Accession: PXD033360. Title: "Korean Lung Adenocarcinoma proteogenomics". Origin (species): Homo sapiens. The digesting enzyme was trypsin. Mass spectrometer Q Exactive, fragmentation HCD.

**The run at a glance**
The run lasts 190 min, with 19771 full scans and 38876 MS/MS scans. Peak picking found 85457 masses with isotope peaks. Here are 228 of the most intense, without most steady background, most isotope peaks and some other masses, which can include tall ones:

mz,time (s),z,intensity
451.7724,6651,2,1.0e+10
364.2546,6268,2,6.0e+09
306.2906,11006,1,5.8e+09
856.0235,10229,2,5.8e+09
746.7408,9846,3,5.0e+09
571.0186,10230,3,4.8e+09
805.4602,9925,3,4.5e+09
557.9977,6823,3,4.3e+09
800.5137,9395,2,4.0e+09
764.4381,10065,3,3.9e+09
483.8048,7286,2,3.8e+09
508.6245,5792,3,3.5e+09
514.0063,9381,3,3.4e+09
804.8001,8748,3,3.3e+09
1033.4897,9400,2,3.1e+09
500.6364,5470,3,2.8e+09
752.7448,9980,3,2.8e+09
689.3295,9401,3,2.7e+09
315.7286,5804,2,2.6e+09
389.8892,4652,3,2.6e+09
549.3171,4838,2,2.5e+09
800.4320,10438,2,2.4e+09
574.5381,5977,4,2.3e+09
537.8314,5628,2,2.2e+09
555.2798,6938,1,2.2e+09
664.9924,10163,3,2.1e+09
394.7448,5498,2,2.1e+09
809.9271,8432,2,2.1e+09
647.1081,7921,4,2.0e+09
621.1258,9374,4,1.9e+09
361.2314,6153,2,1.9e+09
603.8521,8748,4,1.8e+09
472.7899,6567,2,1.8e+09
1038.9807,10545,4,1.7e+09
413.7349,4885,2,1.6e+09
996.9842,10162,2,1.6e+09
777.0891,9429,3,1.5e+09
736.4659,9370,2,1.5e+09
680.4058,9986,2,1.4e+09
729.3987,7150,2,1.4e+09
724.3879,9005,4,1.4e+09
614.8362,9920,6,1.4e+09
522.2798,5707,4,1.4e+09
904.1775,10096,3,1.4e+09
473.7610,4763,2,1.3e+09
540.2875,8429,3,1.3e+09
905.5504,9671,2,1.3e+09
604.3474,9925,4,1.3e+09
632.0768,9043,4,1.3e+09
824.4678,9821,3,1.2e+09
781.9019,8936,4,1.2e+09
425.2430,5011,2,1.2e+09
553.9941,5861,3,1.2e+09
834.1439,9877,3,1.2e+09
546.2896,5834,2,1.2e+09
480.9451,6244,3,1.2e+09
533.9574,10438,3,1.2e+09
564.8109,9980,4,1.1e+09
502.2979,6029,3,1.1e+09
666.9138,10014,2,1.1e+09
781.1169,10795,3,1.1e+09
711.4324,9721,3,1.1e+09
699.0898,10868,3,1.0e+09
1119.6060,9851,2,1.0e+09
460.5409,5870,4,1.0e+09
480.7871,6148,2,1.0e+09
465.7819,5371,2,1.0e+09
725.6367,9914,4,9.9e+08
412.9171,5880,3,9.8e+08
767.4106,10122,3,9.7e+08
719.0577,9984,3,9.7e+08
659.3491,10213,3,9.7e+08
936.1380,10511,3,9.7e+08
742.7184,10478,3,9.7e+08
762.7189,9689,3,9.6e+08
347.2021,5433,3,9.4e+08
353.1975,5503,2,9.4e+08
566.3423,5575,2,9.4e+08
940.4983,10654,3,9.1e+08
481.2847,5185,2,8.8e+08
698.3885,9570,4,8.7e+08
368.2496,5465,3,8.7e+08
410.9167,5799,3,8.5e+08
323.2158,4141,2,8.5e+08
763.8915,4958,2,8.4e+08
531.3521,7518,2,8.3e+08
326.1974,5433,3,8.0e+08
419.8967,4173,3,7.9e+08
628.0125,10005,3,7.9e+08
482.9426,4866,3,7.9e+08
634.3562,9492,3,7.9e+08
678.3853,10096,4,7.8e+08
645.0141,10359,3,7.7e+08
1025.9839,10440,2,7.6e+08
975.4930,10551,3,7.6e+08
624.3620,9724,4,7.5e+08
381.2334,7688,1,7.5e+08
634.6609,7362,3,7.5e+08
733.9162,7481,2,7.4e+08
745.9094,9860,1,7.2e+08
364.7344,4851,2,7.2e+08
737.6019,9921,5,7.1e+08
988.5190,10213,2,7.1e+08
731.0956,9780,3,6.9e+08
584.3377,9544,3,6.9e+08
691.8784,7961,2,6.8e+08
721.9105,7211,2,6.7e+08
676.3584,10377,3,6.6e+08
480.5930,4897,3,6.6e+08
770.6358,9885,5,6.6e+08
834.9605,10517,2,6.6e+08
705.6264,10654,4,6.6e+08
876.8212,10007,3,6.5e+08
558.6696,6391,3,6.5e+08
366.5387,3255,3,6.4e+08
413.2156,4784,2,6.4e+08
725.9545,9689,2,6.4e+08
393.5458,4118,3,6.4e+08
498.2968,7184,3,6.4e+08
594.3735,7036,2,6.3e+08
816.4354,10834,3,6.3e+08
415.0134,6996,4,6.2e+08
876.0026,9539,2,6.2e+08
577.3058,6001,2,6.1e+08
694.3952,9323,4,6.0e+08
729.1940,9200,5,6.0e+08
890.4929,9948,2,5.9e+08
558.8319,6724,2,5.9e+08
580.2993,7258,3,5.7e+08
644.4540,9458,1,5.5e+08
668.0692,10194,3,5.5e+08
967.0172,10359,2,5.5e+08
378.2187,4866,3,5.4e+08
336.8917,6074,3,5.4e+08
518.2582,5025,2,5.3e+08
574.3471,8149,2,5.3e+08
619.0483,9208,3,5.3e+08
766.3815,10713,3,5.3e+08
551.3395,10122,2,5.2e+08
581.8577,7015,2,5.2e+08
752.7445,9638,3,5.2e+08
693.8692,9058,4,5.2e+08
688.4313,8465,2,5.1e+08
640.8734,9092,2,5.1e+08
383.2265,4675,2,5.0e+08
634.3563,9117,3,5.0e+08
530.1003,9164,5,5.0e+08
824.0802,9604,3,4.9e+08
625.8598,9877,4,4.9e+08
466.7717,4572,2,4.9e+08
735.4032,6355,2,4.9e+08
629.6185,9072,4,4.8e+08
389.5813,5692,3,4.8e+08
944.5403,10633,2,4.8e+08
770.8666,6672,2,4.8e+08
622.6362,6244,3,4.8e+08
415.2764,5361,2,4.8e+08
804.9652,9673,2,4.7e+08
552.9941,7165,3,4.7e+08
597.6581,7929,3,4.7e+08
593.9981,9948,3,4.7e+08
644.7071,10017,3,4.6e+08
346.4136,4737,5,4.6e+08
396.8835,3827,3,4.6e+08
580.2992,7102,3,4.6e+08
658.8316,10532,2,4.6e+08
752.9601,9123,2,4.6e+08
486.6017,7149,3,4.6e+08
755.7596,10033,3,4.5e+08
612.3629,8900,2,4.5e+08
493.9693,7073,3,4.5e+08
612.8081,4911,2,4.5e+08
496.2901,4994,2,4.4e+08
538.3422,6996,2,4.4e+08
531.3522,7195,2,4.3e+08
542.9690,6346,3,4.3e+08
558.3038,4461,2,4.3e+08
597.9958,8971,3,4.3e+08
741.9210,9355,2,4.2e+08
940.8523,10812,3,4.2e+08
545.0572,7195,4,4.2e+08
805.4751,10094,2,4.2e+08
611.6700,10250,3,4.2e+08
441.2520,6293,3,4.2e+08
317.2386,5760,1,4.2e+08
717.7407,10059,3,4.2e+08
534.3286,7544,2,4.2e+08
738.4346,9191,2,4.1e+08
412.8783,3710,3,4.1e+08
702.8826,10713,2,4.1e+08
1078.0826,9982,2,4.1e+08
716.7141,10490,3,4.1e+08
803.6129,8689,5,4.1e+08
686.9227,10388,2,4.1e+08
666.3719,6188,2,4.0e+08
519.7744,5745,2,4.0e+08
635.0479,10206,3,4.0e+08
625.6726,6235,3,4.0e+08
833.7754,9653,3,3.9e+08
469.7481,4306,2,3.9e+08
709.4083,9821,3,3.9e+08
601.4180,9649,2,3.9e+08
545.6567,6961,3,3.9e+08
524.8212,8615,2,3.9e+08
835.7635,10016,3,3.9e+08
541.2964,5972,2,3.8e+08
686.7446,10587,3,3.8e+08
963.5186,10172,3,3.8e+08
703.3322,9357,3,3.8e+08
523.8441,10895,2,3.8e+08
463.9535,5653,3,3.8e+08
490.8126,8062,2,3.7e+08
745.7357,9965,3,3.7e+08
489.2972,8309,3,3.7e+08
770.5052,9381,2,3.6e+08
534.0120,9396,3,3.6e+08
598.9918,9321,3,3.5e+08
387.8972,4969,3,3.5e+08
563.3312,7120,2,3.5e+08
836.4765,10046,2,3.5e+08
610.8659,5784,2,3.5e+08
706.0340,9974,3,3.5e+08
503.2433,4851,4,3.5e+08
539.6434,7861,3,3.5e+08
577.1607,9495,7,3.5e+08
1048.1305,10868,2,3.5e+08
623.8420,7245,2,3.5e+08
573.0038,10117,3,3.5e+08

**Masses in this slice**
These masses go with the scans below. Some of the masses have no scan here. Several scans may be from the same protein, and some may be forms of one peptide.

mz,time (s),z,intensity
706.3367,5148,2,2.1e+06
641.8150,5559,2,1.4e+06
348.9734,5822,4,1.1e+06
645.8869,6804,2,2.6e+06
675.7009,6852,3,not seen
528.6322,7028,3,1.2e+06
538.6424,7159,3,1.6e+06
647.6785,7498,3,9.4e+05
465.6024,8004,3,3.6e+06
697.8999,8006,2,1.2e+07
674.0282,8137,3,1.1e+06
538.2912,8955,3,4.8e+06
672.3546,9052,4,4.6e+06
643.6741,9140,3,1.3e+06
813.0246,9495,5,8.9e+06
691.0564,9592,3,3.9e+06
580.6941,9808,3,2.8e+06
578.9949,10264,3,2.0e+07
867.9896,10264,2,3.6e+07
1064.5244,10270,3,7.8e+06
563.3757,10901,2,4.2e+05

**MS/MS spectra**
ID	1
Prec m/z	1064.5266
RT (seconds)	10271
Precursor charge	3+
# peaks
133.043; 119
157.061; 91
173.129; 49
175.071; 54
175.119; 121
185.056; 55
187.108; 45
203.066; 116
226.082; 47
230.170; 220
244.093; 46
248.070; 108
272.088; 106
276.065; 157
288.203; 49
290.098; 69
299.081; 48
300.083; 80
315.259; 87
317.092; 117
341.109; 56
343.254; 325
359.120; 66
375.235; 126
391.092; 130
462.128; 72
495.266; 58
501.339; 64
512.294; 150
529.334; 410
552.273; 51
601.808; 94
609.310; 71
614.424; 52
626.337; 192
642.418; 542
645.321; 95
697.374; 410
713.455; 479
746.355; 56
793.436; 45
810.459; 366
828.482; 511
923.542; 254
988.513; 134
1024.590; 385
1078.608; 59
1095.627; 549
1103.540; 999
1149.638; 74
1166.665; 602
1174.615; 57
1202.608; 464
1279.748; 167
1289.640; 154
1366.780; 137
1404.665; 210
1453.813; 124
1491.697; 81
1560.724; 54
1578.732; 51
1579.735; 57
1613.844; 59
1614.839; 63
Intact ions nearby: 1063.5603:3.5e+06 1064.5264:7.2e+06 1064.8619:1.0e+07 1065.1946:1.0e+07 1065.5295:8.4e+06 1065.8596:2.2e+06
Leading candidate: (tmt)-LWLADC(cam)DVSDSSC(cam)SSLAATLLANHSLR [firm]
From: Ribonuclease inhibitor (RNH1, P13489)
Peak assignments: 133.04 -> immonium C(cam), 157.06 -> int SS-H2O, 175.07 -> int SS, 175.12 -> y1, 185.06 -> int SD-H2O, 187.11 -> int VS, 203.07 -> int SD, 230.17 -> intact tag, 248.07 -> int SC(cam), 272.09 -> int SDS-H2O, 276.07 -> int DC(cam), 288.20 -> y2, 290.10 -> int SDS, 315.26 -> a1, 343.25 -> b1, 375.24 -> y3, 391.09 -> int DC(cam)D, 462.13 -> int ADC(cam)D, 495.27 -> y4-NH3, 501.34 -> a2, 512.29 -> y4, 529.33 -> b2, 609.31 -> y5-NH3, 614.42 -> a3, 626.34 -> y5, 642.42 -> b3, 697.37 -> y6, 713.46 -> b4, 793.44 -> y7-NH3, 810.46 -> y7, 828.48 -> b5, 923.54 -> y8, 988.51 -> b6, 1024.59 -> y9, 1078.61 -> y10-NH3, 1095.63 -> y10, 1103.54 -> b7, 1149.64 -> y11-NH3, 1166.67 -> y11, 1174.62 -> a8, 1202.61 -> b8, 1279.75 -> y12, 1289.64 -> b9, 1366.78 -> y13, 1404.67 -> b10, 1453.81 -> y14, 1491.70 -> b11, 1560.72 -> b12-H2O, 1578.73 -> b12, 1579.74 -> b12 13C, 1613.84 -> y15, 1614.84 -> y15 13C

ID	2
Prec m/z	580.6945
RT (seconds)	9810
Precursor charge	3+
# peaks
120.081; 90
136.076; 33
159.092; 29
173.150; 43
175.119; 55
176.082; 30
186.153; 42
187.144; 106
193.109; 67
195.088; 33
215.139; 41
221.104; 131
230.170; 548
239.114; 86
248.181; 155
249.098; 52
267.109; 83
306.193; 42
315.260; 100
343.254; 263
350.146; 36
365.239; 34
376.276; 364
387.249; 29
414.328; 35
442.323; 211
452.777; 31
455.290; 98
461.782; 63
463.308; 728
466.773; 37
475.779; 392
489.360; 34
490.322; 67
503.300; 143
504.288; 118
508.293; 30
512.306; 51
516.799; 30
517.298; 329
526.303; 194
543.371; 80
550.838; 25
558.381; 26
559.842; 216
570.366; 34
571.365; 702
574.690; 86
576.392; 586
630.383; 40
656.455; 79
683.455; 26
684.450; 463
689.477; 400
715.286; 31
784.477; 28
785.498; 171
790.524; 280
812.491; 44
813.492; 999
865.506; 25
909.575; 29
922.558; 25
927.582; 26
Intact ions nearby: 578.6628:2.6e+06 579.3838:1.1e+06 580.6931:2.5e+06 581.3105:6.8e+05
Leading candidate: (tmt)-LVELEHTLLSK(tmt) [firm]
From: Kita-kyushu lung cancer antigen 1 (CT83, Q5H943)
Peak assignments: 187.14 -> int TL-CO, 215.14 -> int TL, 221.10 -> int HT-H2O, 230.17 -> intact tag, 239.11 -> int HT, 249.10 -> int EH-H2O, 267.11 -> int EH, 315.26 -> a1, 343.25 -> b1, 376.28 -> y1, 387.25 -> y5-NH3²⁺, 414.33 -> a2, 442.32 -> b2, 455.29 -> y6-H2O²⁺, 463.31 -> y2, 466.77 -> b6-H2O²⁺, 475.78 -> b6²⁺, 517.30 -> b7-H2O²⁺, 526.30 -> b7²⁺, 543.37 -> a3, 558.38 -> y3-H2O, 571.37 -> b3, 574.69 -> prec-H2O³⁺, 576.39 -> y3, 630.38 -> b9-H2O²⁺, 656.46 -> a4, 684.45 -> b4, 689.48 -> y4, 785.50 -> a5, 790.52 -> y5, 813.49 -> b5, 909.58 -> y6-H2O, 927.58 -> y6

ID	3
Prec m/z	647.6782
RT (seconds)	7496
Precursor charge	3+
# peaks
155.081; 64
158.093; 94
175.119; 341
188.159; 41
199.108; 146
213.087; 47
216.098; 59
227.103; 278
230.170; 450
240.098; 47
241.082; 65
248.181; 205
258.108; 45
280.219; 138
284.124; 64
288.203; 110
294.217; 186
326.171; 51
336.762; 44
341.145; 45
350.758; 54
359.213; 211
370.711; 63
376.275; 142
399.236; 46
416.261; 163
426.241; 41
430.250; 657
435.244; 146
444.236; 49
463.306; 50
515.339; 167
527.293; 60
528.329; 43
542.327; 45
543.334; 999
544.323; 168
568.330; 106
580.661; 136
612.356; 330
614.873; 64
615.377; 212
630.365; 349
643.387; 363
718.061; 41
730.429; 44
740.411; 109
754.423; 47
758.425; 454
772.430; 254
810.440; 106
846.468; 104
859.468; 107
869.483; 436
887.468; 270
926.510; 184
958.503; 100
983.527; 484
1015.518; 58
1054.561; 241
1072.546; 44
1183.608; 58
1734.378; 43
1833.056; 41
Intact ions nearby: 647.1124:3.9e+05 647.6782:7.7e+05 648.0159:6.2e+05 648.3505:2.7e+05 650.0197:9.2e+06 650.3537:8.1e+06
Leading candidate: (tmt)-EALSQEAGGPEVQQLR [firm]
From: Kelch-like protein 42 (KLHL42, Q9P2K6)
Peak assignments: 155.08 -> int GP, 158.09 -> y1-NH3, 175.12 -> y1, 199.11 -> int PE-CO, 216.10 -> int SQ, 227.10 -> int PE, 230.17 -> intact tag, 240.10 -> int QE-H2O, 258.11 -> int QE, 284.12 -> int GPE, 288.20 -> y2, 326.17 -> int PEV, 341.15 -> int GGPE, 359.21 -> b1, 399.24 -> y3-NH3, 416.26 -> y3, 426.24 -> y7-H2O²⁺, 430.25 -> b2, 435.24 -> y7²⁺, 515.34 -> a3, 527.29 -> y4-NH3, 543.33 -> b3, 544.32 -> y4, 612.36 -> b4-H2O, 630.37 -> b4, 643.39 -> y5, 730.43 -> a5, 740.41 -> b5-H2O, 754.42 -> y6-H2O, 758.43 -> b5, 772.43 -> y6, 859.47 -> a6, 869.48 -> y7, 887.47 -> b6, 926.51 -> y8, 958.50 -> b7, 983.53 -> y9, 1015.52 -> b8, 1054.56 -> y10, 1072.55 -> b9, 1183.61 -> y11

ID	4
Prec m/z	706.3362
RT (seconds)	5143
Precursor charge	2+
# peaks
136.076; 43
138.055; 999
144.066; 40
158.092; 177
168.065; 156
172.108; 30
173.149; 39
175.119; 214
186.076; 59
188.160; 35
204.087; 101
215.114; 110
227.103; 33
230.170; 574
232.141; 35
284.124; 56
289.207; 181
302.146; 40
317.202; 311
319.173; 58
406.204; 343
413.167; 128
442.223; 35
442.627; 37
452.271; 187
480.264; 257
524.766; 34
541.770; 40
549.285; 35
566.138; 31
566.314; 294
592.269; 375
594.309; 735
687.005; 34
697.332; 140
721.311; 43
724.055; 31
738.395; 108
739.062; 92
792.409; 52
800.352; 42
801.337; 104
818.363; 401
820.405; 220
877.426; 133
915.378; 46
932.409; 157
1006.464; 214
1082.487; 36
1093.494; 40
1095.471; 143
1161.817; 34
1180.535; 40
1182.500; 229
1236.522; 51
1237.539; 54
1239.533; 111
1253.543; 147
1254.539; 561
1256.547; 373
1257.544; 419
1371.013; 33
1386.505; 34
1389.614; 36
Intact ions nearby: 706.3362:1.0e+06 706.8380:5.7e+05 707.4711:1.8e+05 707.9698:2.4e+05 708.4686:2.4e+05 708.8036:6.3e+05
Leading candidate: (tmt)-SYNPEGESSGR [firm]
From: DNA-directed RNA polymerase II subunit GRINL1A (POLR2M, P0CAP2)
Peak assignments: 136.08 -> immonium Y, 158.09 -> y1-NH3, 175.12 -> y1, 215.11 -> y2-NH3, 227.10 -> int PE, 230.17 -> intact tag, 232.14 -> y2, 284.12 -> int PEG, 289.21 -> a1, 302.15 -> y3-NH3, 317.20 -> b1, 319.17 -> y3, 406.20 -> y4, 413.17 -> int PEGE, 452.27 -> a2, 480.26 -> b2, 566.31 -> a3, 592.27 -> y6, 594.31 -> b3, 697.33 -> prec-H2O²⁺, 721.31 -> y7, 792.41 -> a5, 800.35 -> y8-H2O, 801.34 -> y8-NH3, 818.36 -> y8, 820.41 -> b5, 877.43 -> b6, 915.38 -> y9-NH3, 932.41 -> y9, 1006.46 -> b7, 1093.49 -> b8, 1095.47 -> y10, 1180.54 -> b9

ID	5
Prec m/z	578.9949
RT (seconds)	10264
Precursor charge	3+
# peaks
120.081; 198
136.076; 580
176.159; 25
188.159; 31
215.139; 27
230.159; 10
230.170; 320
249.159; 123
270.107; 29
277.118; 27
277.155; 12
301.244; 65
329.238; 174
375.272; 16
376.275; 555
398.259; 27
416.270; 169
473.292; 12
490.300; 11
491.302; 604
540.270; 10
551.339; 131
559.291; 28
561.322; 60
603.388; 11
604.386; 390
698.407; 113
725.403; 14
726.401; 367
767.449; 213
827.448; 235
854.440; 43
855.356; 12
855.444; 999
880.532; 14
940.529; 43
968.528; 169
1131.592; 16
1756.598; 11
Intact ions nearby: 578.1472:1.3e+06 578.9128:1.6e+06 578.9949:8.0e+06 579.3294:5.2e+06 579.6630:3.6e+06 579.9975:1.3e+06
Leading candidate: (tmt)-VSYFEIYLDK(tmt) [firm]
From: Kinesin-1 heavy chain (KIF5B, P33176) (or a close relative)
Peak assignments: 120.08 -> immonium F, 136.08 -> immonium Y, 230.17 -> intact tag, 249.16 -> int IY-CO, 277.12 -> int FE, 277.16 -> int IY, 301.24 -> a1, 329.24 -> b1, 376.28 -> y1, 398.26 -> b2-H2O, 416.27 -> b2, 473.29 -> y2-H2O, 491.30 -> y2, 551.34 -> a3, 561.32 -> b3-H2O, 604.39 -> y3, 698.41 -> a4, 726.40 -> b4, 767.45 -> y4, 827.45 -> a5, 855.44 -> b5, 880.53 -> y5, 940.53 -> a6, 968.53 -> b6, 1131.59 -> b7

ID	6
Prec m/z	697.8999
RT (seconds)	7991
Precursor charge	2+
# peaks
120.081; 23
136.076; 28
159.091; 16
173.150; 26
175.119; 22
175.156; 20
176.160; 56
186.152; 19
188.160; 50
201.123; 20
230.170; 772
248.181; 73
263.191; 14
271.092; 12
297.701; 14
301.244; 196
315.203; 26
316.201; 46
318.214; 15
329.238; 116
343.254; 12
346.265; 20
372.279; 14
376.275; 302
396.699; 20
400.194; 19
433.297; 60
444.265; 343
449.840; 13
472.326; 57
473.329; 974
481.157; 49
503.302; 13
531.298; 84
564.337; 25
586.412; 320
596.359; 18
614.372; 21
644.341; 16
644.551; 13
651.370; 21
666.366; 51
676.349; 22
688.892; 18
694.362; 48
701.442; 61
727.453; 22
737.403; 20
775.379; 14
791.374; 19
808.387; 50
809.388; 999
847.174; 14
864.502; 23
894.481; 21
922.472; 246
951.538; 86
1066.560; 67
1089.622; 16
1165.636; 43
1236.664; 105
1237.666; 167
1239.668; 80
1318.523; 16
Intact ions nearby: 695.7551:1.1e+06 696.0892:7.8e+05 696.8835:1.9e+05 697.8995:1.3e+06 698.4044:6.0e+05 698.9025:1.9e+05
Leading candidate: (tmt)-VDSYDIPK(tmt) [firm]
From: LIM domain only protein 7 (LMO7, Q8WWI1)
Peak assignments: 136.08 -> immonium Y, 230.17 -> intact tag, 301.24 -> a1, 329.24 -> b1, 376.28 -> y1, 444.27 -> b2, 473.33 -> y2, 481.16 -> int DSYD, 503.30 -> a3, 531.30 -> b3, 586.41 -> y3, 666.37 -> a4, 676.35 -> b4-H2O, 688.89 -> prec-H2O²⁺, 694.36 -> b4, 701.44 -> y4, 791.37 -> b5-H2O, 809.39 -> b5, 864.50 -> y5, 894.48 -> a6, 922.47 -> b6, 951.54 -> y6, 1066.56 -> y7

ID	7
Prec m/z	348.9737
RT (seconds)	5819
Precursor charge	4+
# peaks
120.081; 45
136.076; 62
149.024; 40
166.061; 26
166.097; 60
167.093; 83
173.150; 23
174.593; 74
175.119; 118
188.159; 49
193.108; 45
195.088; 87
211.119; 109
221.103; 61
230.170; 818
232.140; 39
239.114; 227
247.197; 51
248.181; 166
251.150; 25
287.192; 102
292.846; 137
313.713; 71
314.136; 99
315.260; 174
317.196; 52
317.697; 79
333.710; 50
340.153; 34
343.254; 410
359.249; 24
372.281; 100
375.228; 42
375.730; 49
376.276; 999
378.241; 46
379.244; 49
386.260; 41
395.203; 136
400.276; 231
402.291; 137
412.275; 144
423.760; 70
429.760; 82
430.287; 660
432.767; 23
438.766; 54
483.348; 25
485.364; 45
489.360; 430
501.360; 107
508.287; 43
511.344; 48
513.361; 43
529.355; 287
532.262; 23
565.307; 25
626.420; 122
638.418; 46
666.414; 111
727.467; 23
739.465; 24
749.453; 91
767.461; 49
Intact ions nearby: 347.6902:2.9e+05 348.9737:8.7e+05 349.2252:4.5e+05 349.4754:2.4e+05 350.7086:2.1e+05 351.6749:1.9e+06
Leading candidate: (tmt)-LSVHTHLK(tmt) [firm]
From: WASH complex subunit 4 (WASHC4, Q2M389)
Peak assignments: 211.12 -> int HT-CO, 221.10 -> int HT-H2O, 230.17 -> intact tag, 239.11 -> int HT, 251.15 -> int HL, 313.71 -> y3²⁺, 315.26 -> a1, 333.71 -> b4²⁺, 343.25 -> b1, 359.25 -> y1-NH3, 375.23 -> b5-H2O²⁺, 376.28 -> y1, 402.29 -> a2, 412.28 -> b2-H2O, 423.76 -> y5-H2O²⁺, 430.29 -> b2, 432.77 -> y5²⁺, 489.36 -> y2, 501.36 -> a3, 511.34 -> b3-H2O, 529.36 -> b3, 626.42 -> y3, 638.42 -> a4, 666.41 -> b4, 727.47 -> y4, 739.47 -> a5, 749.45 -> b5-H2O, 767.46 -> b5

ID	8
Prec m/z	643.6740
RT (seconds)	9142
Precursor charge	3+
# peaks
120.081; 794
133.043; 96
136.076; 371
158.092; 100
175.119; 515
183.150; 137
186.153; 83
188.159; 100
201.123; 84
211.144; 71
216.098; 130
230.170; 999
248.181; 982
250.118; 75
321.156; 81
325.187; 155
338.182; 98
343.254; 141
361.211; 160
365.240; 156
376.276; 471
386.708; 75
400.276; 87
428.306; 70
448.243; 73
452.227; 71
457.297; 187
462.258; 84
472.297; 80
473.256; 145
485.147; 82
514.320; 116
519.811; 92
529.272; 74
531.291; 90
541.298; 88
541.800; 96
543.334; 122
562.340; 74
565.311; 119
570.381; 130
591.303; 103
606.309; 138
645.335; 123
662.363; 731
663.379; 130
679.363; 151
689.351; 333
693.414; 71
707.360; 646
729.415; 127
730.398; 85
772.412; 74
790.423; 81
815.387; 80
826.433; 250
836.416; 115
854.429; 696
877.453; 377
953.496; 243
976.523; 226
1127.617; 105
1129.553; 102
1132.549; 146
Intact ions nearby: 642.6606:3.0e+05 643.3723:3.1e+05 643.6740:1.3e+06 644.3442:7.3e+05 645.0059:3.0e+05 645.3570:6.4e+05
Leading candidate: (tmt)-MSTGTFVVSQPLNYR [firm]
From: 4-trimethylaminobutyraldehyde dehydrogenase (ALDH9A1, P49189)
Peak assignments: 120.08 -> immonium F, 136.08 -> immonium Y, 158.09 -> y1-NH3, 175.12 -> y1, 183.15 -> int PL-CO, 211.14 -> int PL, 216.10 -> int SQ, 230.17 -> intact tag, 321.16 -> y2-NH3, 325.19 -> int PLN, 338.18 -> y2, 361.21 -> b1, 448.24 -> b2, 452.23 -> y3, 565.31 -> y4, 606.31 -> b4, 645.34 -> y5-NH3, 662.36 -> y5, 679.36 -> a5, 689.35 -> b5-H2O, 707.36 -> b5, 790.42 -> y6, 826.43 -> a6, 836.42 -> b6-H2O, 854.43 -> b6, 877.45 -> y7, 953.50 -> b7, 976.52 -> y8

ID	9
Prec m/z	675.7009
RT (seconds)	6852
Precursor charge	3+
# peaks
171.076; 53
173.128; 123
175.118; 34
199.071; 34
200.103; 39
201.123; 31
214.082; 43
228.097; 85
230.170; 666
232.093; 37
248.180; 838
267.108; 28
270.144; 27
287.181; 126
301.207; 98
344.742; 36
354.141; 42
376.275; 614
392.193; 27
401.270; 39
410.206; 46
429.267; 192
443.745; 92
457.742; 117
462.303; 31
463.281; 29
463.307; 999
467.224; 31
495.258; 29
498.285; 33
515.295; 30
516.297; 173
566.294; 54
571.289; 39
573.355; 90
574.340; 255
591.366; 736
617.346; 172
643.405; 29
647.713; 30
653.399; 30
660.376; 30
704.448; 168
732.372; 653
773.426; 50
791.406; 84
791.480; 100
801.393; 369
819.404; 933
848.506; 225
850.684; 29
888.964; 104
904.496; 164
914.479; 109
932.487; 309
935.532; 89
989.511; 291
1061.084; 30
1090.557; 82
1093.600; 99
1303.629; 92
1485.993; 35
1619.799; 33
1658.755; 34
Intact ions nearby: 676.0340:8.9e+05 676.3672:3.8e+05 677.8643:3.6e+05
Leading candidate: (tmt)-AQSTDSLGTSGSLQSK(tmt) [firm]
From: Rab GTPase-binding effector protein 1 (RABEP1, Q15276)
Peak assignments: 173.13 -> int SL-CO, 201.12 -> int SL, 214.08 -> int SGS-H2O, 230.17 -> intact tag, 232.09 -> int SGS, 287.18 -> y3-H2O²⁺, 301.21 -> b1, 376.28 -> y1, 401.27 -> a2, 429.27 -> b2, 463.31 -> y2, 498.29 -> b3-H2O, 516.30 -> b3, 573.36 -> y3-H2O, 574.34 -> y3-NH3, 591.37 -> y3, 617.35 -> b4, 704.45 -> y4, 732.37 -> b5, 791.41 -> a6, 791.48 -> y5, 801.39 -> b6-H2O, 819.40 -> b6, 848.51 -> y6, 904.50 -> a7, 914.48 -> b7-H2O, 932.49 -> b7, 935.53 -> y7, 989.51 -> b8, 1090.56 -> b9, 1093.60 -> y9, 1303.63 -> b12-H2O

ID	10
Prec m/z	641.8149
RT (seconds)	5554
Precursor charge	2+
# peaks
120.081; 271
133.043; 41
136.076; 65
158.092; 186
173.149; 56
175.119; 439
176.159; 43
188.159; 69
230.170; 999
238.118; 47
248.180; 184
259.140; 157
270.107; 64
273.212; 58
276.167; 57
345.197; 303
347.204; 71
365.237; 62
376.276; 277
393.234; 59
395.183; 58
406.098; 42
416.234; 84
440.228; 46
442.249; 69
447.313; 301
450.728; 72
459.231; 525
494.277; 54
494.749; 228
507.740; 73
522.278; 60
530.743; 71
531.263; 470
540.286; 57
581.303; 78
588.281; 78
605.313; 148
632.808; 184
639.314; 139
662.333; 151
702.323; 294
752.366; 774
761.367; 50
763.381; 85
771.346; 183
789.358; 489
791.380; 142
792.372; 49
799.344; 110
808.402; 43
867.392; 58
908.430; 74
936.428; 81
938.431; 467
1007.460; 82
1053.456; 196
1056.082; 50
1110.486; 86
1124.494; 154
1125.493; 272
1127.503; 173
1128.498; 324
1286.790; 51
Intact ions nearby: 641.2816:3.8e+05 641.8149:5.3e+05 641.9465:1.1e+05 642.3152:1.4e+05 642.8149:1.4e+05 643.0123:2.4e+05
Leading candidate: (tmt)-DAN(deam)GNSFATR [firm]
From: Small ribosomal subunit protein eS4, X isoform (RPS4X, P62701) (or a close relative)
Peak assignments: 120.08 -> immonium F, 158.09 -> y1-NH3, 175.12 -> y1, 230.17 -> intact tag, 259.14 -> y2-NH3, 276.17 -> y2, 345.20 -> b1, 347.20 -> y3, 416.23 -> b2, 494.28 -> y4, 531.26 -> b3, 581.30 -> y5, 588.28 -> b4, 632.81 -> prec-H2O²⁺, 702.32 -> b5, 752.37 -> y7, 761.37 -> a6, 771.35 -> b6-H2O, 789.36 -> b6, 867.39 -> y8, 908.43 -> a7, 936.43 -> b7, 938.43 -> y9, 1007.46 -> b8

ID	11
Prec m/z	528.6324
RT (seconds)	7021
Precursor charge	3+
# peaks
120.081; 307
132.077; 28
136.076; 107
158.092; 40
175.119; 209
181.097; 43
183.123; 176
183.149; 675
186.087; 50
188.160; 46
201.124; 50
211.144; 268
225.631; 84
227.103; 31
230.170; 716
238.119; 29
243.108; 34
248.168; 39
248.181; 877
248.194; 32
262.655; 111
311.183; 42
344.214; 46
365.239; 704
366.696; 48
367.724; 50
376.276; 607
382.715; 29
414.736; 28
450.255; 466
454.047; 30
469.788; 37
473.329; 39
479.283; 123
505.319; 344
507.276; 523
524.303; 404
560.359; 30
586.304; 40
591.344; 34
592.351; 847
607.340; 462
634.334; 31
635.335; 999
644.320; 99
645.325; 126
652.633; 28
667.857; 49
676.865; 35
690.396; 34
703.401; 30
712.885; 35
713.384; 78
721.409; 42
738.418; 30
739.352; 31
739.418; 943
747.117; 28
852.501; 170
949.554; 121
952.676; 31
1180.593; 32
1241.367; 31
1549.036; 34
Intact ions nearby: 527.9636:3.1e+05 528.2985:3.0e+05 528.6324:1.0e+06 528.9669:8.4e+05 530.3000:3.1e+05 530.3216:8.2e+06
Leading candidate: (tmt)-YGGQPLFSEK(tmt) [firm]
From: Heterogeneous nuclear ribonucleoprotein U-like protein 2 (HNRNPUL2, Q1KMD3)
Peak assignments: 120.08 -> immonium F, 136.08 -> immonium Y, 158.09 -> int GQ-CO, 183.15 -> int PL-CO, 186.09 -> int GQ, 211.14 -> int PL, 230.17 -> intact tag, 243.11 -> int GGQ, 365.24 -> a1, 376.28 -> y1, 450.26 -> b2, 479.28 -> a3, 505.32 -> y2, 507.28 -> b3, 592.35 -> y3, 607.34 -> a4, 635.34 -> b4, 721.41 -> y4-H2O, 739.42 -> y4, 852.50 -> y5, 949.55 -> y6

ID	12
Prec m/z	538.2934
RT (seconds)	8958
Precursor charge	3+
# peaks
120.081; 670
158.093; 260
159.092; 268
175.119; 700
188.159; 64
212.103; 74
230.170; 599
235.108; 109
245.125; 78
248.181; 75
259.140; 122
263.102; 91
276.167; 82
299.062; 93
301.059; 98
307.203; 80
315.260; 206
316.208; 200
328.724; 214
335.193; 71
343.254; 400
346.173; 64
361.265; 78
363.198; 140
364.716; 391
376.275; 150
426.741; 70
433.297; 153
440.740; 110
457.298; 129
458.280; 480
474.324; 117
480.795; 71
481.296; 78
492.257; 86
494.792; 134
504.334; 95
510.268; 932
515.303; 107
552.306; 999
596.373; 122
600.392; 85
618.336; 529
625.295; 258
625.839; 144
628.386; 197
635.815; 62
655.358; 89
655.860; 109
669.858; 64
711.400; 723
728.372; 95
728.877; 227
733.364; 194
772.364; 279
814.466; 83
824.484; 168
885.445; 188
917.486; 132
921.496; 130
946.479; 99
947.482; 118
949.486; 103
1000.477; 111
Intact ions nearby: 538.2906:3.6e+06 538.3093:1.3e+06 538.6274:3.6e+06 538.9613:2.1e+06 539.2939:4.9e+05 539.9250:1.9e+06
Leading candidate: (tmt)-INRDLFDFSTR [firm]
From: WD repeat-containing protein 18 (WDR18, Q9BV38)
Peak assignments: 120.08 -> immonium F, 158.09 -> y1-NH3, 175.12 -> y1, 230.17 -> intact tag, 235.11 -> int FS, 259.14 -> y2-NH3, 263.10 -> int FD, 276.17 -> y2, 307.20 -> b3²⁺, 315.26 -> a1, 343.25 -> b1, 346.17 -> y3-NH3, 363.20 -> y3, 364.72 -> b4²⁺, 457.30 -> b2, 492.26 -> y4-H2O, 494.79 -> b6²⁺, 510.27 -> y4, 552.31 -> b7²⁺, 596.37 -> b3-NH3, 625.30 -> y5, 625.84 -> b8²⁺, 635.82 -> y10²⁺, 711.40 -> b4-NH3, 772.36 -> y6, 824.48 -> b5-NH3, 885.45 -> y7, 1000.48 -> y8

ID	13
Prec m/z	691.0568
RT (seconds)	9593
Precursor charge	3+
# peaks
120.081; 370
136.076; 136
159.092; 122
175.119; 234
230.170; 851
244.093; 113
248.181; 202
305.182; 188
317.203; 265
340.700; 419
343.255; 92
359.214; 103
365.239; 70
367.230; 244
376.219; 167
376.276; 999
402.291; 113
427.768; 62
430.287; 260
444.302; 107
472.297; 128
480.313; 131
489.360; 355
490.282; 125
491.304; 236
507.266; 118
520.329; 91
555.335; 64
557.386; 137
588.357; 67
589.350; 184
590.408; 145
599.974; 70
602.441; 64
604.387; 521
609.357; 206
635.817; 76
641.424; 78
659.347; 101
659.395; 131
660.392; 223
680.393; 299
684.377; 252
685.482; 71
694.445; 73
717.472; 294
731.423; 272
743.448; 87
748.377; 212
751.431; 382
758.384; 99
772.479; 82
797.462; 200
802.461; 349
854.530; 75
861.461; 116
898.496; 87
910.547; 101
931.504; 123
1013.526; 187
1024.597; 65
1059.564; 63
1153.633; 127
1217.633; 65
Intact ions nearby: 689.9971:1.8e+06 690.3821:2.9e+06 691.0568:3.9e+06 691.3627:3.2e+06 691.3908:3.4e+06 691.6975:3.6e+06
Leading candidate: (tmt)-EIM(ox)EILNEHLLDK(tmt) [firm]
From: WASH complex subunit 4 (WASHC4, Q2M389)
Peak assignments: 230.17 -> intact tag, 359.21 -> b1, 376.28 -> y1, 427.77 -> y5²⁺, 444.30 -> a2, 472.30 -> b2, 491.30 -> y2, 555.34 -> b3-CH4SO, 604.39 -> y3, 684.38 -> b4-CH4SO, 717.47 -> y4, 748.38 -> b4, 797.46 -> b5-CH4SO, 854.53 -> y5, 861.46 -> b5, 910.55 -> b6-CH4SO, 1153.63 -> b8-CH4SO, 1217.63 -> b8
Probable second peptide in the scan: (tmt)-HIEAAFDQEAAAVLMAR (3+, m/z 691.37): 175.12 -> y1, 480.31 -> b2, 490.28 -> y4, 589.35 -> y5, 609.36 -> b3, 680.39 -> b4, 731.42 -> y7, 751.43 -> b5, 802.46 -> y8, 898.50 -> b6, 931.50 -> y9, 1013.53 -> b7, 1059.56 -> y10

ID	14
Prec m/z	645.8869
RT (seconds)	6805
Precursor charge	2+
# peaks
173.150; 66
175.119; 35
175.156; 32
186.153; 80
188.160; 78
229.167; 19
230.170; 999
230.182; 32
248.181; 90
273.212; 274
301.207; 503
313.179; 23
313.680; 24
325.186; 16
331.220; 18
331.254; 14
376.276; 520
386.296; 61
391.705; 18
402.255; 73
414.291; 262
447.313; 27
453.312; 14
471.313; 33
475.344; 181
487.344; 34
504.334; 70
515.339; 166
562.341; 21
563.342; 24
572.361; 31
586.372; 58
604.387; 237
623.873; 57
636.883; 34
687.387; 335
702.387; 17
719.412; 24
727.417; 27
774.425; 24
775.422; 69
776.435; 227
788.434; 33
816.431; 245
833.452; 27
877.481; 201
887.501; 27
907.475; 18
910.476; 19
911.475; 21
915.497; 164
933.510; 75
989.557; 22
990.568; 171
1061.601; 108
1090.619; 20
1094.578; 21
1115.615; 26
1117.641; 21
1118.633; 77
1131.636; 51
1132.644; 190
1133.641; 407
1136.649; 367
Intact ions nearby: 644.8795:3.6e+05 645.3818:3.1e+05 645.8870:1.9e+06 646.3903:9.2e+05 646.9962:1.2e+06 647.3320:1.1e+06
Leading candidate: (tmt)-ALTGDEVK(tmt) [firm]
From: Small ribosomal subunit protein eS4, X isoform (RPS4X, P62701) (or a close relative)
Peak assignments: 230.17 -> intact tag, 273.21 -> a1, 301.21 -> b1, 376.28 -> y1, 386.30 -> a2, 414.29 -> b2, 475.34 -> y2, 487.34 -> a3, 515.34 -> b3, 572.36 -> b4, 586.37 -> y3-H2O, 604.39 -> y3, 636.88 -> prec-H2O²⁺, 687.39 -> b5, 702.39 -> y4-NH3, 719.41 -> y4, 776.44 -> y5, 788.43 -> a6, 816.43 -> b6, 877.48 -> y6, 887.50 -> a7, 915.50 -> b7, 990.57 -> y7

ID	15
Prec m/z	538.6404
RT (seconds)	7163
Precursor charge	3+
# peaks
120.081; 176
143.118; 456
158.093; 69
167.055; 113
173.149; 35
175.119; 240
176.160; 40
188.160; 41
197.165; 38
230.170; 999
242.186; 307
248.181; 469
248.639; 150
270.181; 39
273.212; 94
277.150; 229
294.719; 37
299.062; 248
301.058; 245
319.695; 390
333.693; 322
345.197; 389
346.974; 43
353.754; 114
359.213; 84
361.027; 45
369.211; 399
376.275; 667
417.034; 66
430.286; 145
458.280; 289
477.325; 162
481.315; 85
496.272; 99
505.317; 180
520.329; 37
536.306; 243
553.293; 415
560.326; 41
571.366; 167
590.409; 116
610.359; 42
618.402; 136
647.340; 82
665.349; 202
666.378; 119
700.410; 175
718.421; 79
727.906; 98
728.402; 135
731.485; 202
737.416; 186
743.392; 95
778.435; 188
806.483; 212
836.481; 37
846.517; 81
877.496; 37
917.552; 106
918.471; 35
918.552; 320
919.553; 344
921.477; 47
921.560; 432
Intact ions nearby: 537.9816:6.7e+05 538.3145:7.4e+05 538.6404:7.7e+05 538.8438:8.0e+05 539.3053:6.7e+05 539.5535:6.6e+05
Leading candidate: (tmt)-EHGIAVLEC(cam)K(tmt) [firm]
From: Obscurin-like protein 1 (OBSL1, O75147)
Peak assignments: 230.17 -> intact tag, 248.64 -> b2²⁺, 277.15 -> b3²⁺, 333.69 -> b4²⁺, 359.21 -> b1, 369.21 -> b5²⁺, 376.28 -> y1, 496.27 -> b2, 536.31 -> y2, 553.29 -> b3, 647.34 -> y3-H2O, 665.35 -> y3, 666.38 -> b4, 737.42 -> b5, 778.44 -> y4, 836.48 -> b6, 877.50 -> y5

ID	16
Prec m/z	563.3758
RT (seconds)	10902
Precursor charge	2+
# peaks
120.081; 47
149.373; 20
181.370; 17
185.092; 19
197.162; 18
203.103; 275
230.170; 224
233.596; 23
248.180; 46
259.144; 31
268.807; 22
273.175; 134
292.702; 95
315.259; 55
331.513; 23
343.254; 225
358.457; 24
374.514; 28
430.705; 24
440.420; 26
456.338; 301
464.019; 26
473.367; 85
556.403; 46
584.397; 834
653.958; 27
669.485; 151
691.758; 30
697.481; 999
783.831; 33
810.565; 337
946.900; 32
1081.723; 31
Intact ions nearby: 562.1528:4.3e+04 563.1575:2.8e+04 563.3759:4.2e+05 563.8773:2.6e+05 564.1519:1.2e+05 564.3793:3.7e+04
Leading candidate: (tmt)-LIQLLLSP [firm]
From: 85/88 kDa calcium-independent phospholipase A2 (PLA2G6, O60733)
Peak assignments: 185.09 -> y2-H2O, 203.10 -> y2, 230.17 -> intact tag, 315.26 -> a1, 343.25 -> b1, 456.34 -> b2, 556.40 -> a3, 584.40 -> b3, 669.49 -> a4, 697.48 -> b4, 810.57 -> b5

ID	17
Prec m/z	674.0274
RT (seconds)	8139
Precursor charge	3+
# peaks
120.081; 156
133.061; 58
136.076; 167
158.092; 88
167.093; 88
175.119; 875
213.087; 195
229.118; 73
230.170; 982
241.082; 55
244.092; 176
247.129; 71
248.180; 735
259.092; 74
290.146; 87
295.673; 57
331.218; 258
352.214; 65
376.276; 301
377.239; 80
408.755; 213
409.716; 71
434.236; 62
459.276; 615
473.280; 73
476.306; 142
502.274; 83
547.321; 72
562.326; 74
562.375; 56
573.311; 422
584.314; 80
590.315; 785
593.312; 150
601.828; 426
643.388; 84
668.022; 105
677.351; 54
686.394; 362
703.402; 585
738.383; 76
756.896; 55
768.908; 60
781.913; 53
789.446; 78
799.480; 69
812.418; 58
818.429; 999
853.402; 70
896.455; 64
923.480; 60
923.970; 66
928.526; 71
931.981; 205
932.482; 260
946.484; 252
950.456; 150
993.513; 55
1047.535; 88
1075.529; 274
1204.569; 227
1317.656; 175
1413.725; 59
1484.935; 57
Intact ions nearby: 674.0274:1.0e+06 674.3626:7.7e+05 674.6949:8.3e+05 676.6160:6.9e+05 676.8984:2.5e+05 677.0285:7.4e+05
Leading candidate: (tmt)-TQMLDQEELLASTRR [firm]
From: Kinesin-1 heavy chain (KIF5B, P33176)
Peak assignments: 158.09 -> y1-NH3, 175.12 -> y1, 229.12 -> int LD, 230.17 -> intact tag, 241.08 -> int EE-H2O, 244.09 -> int DQ, 259.09 -> int EE, 295.67 -> y5²⁺, 331.22 -> b1, 352.21 -> y6²⁺, 408.76 -> y7²⁺, 459.28 -> b2, 473.28 -> y8²⁺, 502.27 -> y4-NH3, 562.33 -> a3, 573.31 -> y5-NH3, 590.32 -> b3, 593.31 -> y10-NH3²⁺, 601.83 -> y10²⁺, 668.02 -> prec-H2O³⁺, 686.39 -> y6-NH3, 703.40 -> b4, 799.48 -> y7-NH3, 818.43 -> b5, 923.48 -> b14²⁺, 928.53 -> y8-NH3, 946.48 -> b6, 1047.54 -> a7, 1075.53 -> b7, 1204.57 -> b8, 1317.66 -> b9, 1413.73 -> b10-NH3

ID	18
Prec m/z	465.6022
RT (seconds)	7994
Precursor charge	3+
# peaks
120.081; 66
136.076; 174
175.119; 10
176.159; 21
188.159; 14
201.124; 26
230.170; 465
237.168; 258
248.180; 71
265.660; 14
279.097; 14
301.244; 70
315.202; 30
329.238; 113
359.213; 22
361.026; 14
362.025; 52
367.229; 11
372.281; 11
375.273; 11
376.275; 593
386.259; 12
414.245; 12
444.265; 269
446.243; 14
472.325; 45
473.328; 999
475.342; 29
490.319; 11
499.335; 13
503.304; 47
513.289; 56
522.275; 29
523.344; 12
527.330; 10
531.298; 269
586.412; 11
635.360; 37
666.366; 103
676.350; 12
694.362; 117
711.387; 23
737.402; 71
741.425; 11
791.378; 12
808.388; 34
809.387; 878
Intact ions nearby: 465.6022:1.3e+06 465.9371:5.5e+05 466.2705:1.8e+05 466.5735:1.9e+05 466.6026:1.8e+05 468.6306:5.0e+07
The same neutral mass as scan 6, in a different charge state and at about the same time. Shared peaks include scan 6's b1, b2, b3, b4, b5, y1, y2 and y3.
Leading candidate: (tmt)-VDSYDIPK(tmt) [firm]
From: LIM domain only protein 7 (LMO7, Q8WWI1)
Peak assignments: 136.08 -> immonium Y, 230.17 -> intact tag, 237.17 -> y2²⁺, 279.10 -> int YD, 301.24 -> a1, 329.24 -> b1, 376.28 -> y1, 444.27 -> b2, 473.33 -> y2, 503.30 -> a3, 513.29 -> b3-H2O, 531.30 -> b3, 586.41 -> y3, 666.37 -> a4, 676.35 -> b4-H2O, 694.36 -> b4, 791.38 -> b5-H2O, 809.39 -> b5

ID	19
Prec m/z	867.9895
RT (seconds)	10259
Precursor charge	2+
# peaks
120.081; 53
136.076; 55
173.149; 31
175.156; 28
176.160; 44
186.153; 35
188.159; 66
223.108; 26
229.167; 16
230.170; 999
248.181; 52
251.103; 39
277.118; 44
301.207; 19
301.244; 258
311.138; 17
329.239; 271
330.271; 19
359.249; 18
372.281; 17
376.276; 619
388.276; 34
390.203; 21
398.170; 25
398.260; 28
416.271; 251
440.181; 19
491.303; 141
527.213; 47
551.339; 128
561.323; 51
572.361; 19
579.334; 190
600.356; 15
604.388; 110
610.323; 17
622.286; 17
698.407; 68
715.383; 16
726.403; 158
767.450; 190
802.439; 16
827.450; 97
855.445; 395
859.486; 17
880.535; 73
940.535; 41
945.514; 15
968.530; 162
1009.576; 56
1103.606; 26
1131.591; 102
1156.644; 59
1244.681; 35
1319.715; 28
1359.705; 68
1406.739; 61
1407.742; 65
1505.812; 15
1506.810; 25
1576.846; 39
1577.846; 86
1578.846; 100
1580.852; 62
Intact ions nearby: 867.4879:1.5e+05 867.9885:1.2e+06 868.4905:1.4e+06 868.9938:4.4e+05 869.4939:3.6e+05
Same neutral mass as scan 5, in a different charge state and at about the same time. Recurring here: that scan's b5, b6, b7, y1, y2, y3, y4 and y5.
Leading candidate: (tmt)-VSYFEIYLDK(tmt) [firm]
From: Kinesin-1 heavy chain (KIF5B, P33176) (or a close relative)
Peak assignments: 120.08 -> immonium F, 136.08 -> immonium Y, 223.11 -> int SY-CO, 230.17 -> intact tag, 251.10 -> int SY, 277.12 -> int FE, 301.24 -> a1, 311.14 -> int YF, 329.24 -> b1, 359.25 -> y1-NH3, 376.28 -> y1, 388.28 -> a2, 390.20 -> int FEI, 398.17 -> int SYF, 398.26 -> b2-H2O, 416.27 -> b2, 440.18 -> int YFE, 491.30 -> y2, 527.21 -> int SYFE, 551.34 -> a3, 561.32 -> b3-H2O, 579.33 -> b3, 604.39 -> y3, 698.41 -> a4, 726.40 -> b4, 767.45 -> y4, 827.45 -> a5, 855.45 -> b5, 880.54 -> y5, 940.54 -> a6, 968.53 -> b6, 1009.58 -> y6, 1131.59 -> b7, 1156.64 -> y7, 1244.68 -> b8, 1319.72 -> y8, 1359.71 -> b9, 1406.74 -> y9, 1407.74 -> y9 13C

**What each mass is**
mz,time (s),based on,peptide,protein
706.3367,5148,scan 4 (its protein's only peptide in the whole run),(tmt)-SYNPEGESSGR,POLR2M (rests on one peptide)
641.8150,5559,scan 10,(tmt)-DAN(deam)GNSFATR,RPS4X (or a close relative)
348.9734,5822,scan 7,(tmt)-LSVHTHLK(tmt),WASHC4
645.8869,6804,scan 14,(tmt)-ALTGDEVK(tmt),RPS4X (or a close relative)
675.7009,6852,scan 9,(tmt)-AQSTDSLGTSGSLQSK(tmt),RABEP1
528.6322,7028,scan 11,(tmt)-YGGQPLFSEK(tmt),HNRNPUL2
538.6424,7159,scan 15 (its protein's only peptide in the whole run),(tmt)-EHGIAVLEC(cam)K(tmt),OBSL1 (rests on one peptide)
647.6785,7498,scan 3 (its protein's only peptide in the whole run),(tmt)-EALSQEAGGPEVQQLR,KLHL42 (rests on one peptide)
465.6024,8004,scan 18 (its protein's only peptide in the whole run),(tmt)-VDSYDIPK(tmt),LMO7 (rests on one peptide)
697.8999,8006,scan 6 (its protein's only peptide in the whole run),(tmt)-VDSYDIPK(tmt),LMO7 (rests on one peptide)
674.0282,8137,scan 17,(tmt)-TQMLDQEELLASTRR,KIF5B
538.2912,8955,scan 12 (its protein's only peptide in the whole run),(tmt)-INRDLFDFSTR,WDR18 (rests on one peptide)
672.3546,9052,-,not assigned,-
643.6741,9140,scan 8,(tmt)-MSTGTFVVSQPLNYR,ALDH9A1
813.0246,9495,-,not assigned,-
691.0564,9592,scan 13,(tmt)-EIM(ox)EILNEHLLDK(tmt),WASHC4
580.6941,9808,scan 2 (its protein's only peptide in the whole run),(tmt)-LVELEHTLLSK(tmt),CT83 (rests on one peptide)
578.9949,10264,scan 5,(tmt)-VSYFEIYLDK(tmt),KIF5B (or a close relative)
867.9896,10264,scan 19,(tmt)-VSYFEIYLDK(tmt),KIF5B (or a close relative)
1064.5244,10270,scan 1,(tmt)-LWLADC(cam)DVSDSSC(cam)SSLAATLLANHSLR,RNH1
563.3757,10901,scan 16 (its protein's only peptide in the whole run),(tmt)-LIQLLLSP,PLA2G6 (rests on one peptide)

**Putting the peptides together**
- Scans 5, 17 and 19: 2 peptides of Kinesin-1 heavy chain (KIF5B, P33176). These scans cover residues 132-141 and 451-465 of its 963 residues. 1 of the peptides could also come from a close relative.
- Scans 7 and 13: 2 peptides of WASH complex subunit 4 (WASHC4, Q2M389). These scans cover residues 663-675 and 686-693 of its 1173 residues.
- Scans 10 and 14: 2 peptides of Small ribosomal subunit protein eS4, X isoform (RPS4X, P62701). These scans cover residues 55-62 and 212-221 of its 263 residues. Each could also come from a close relative.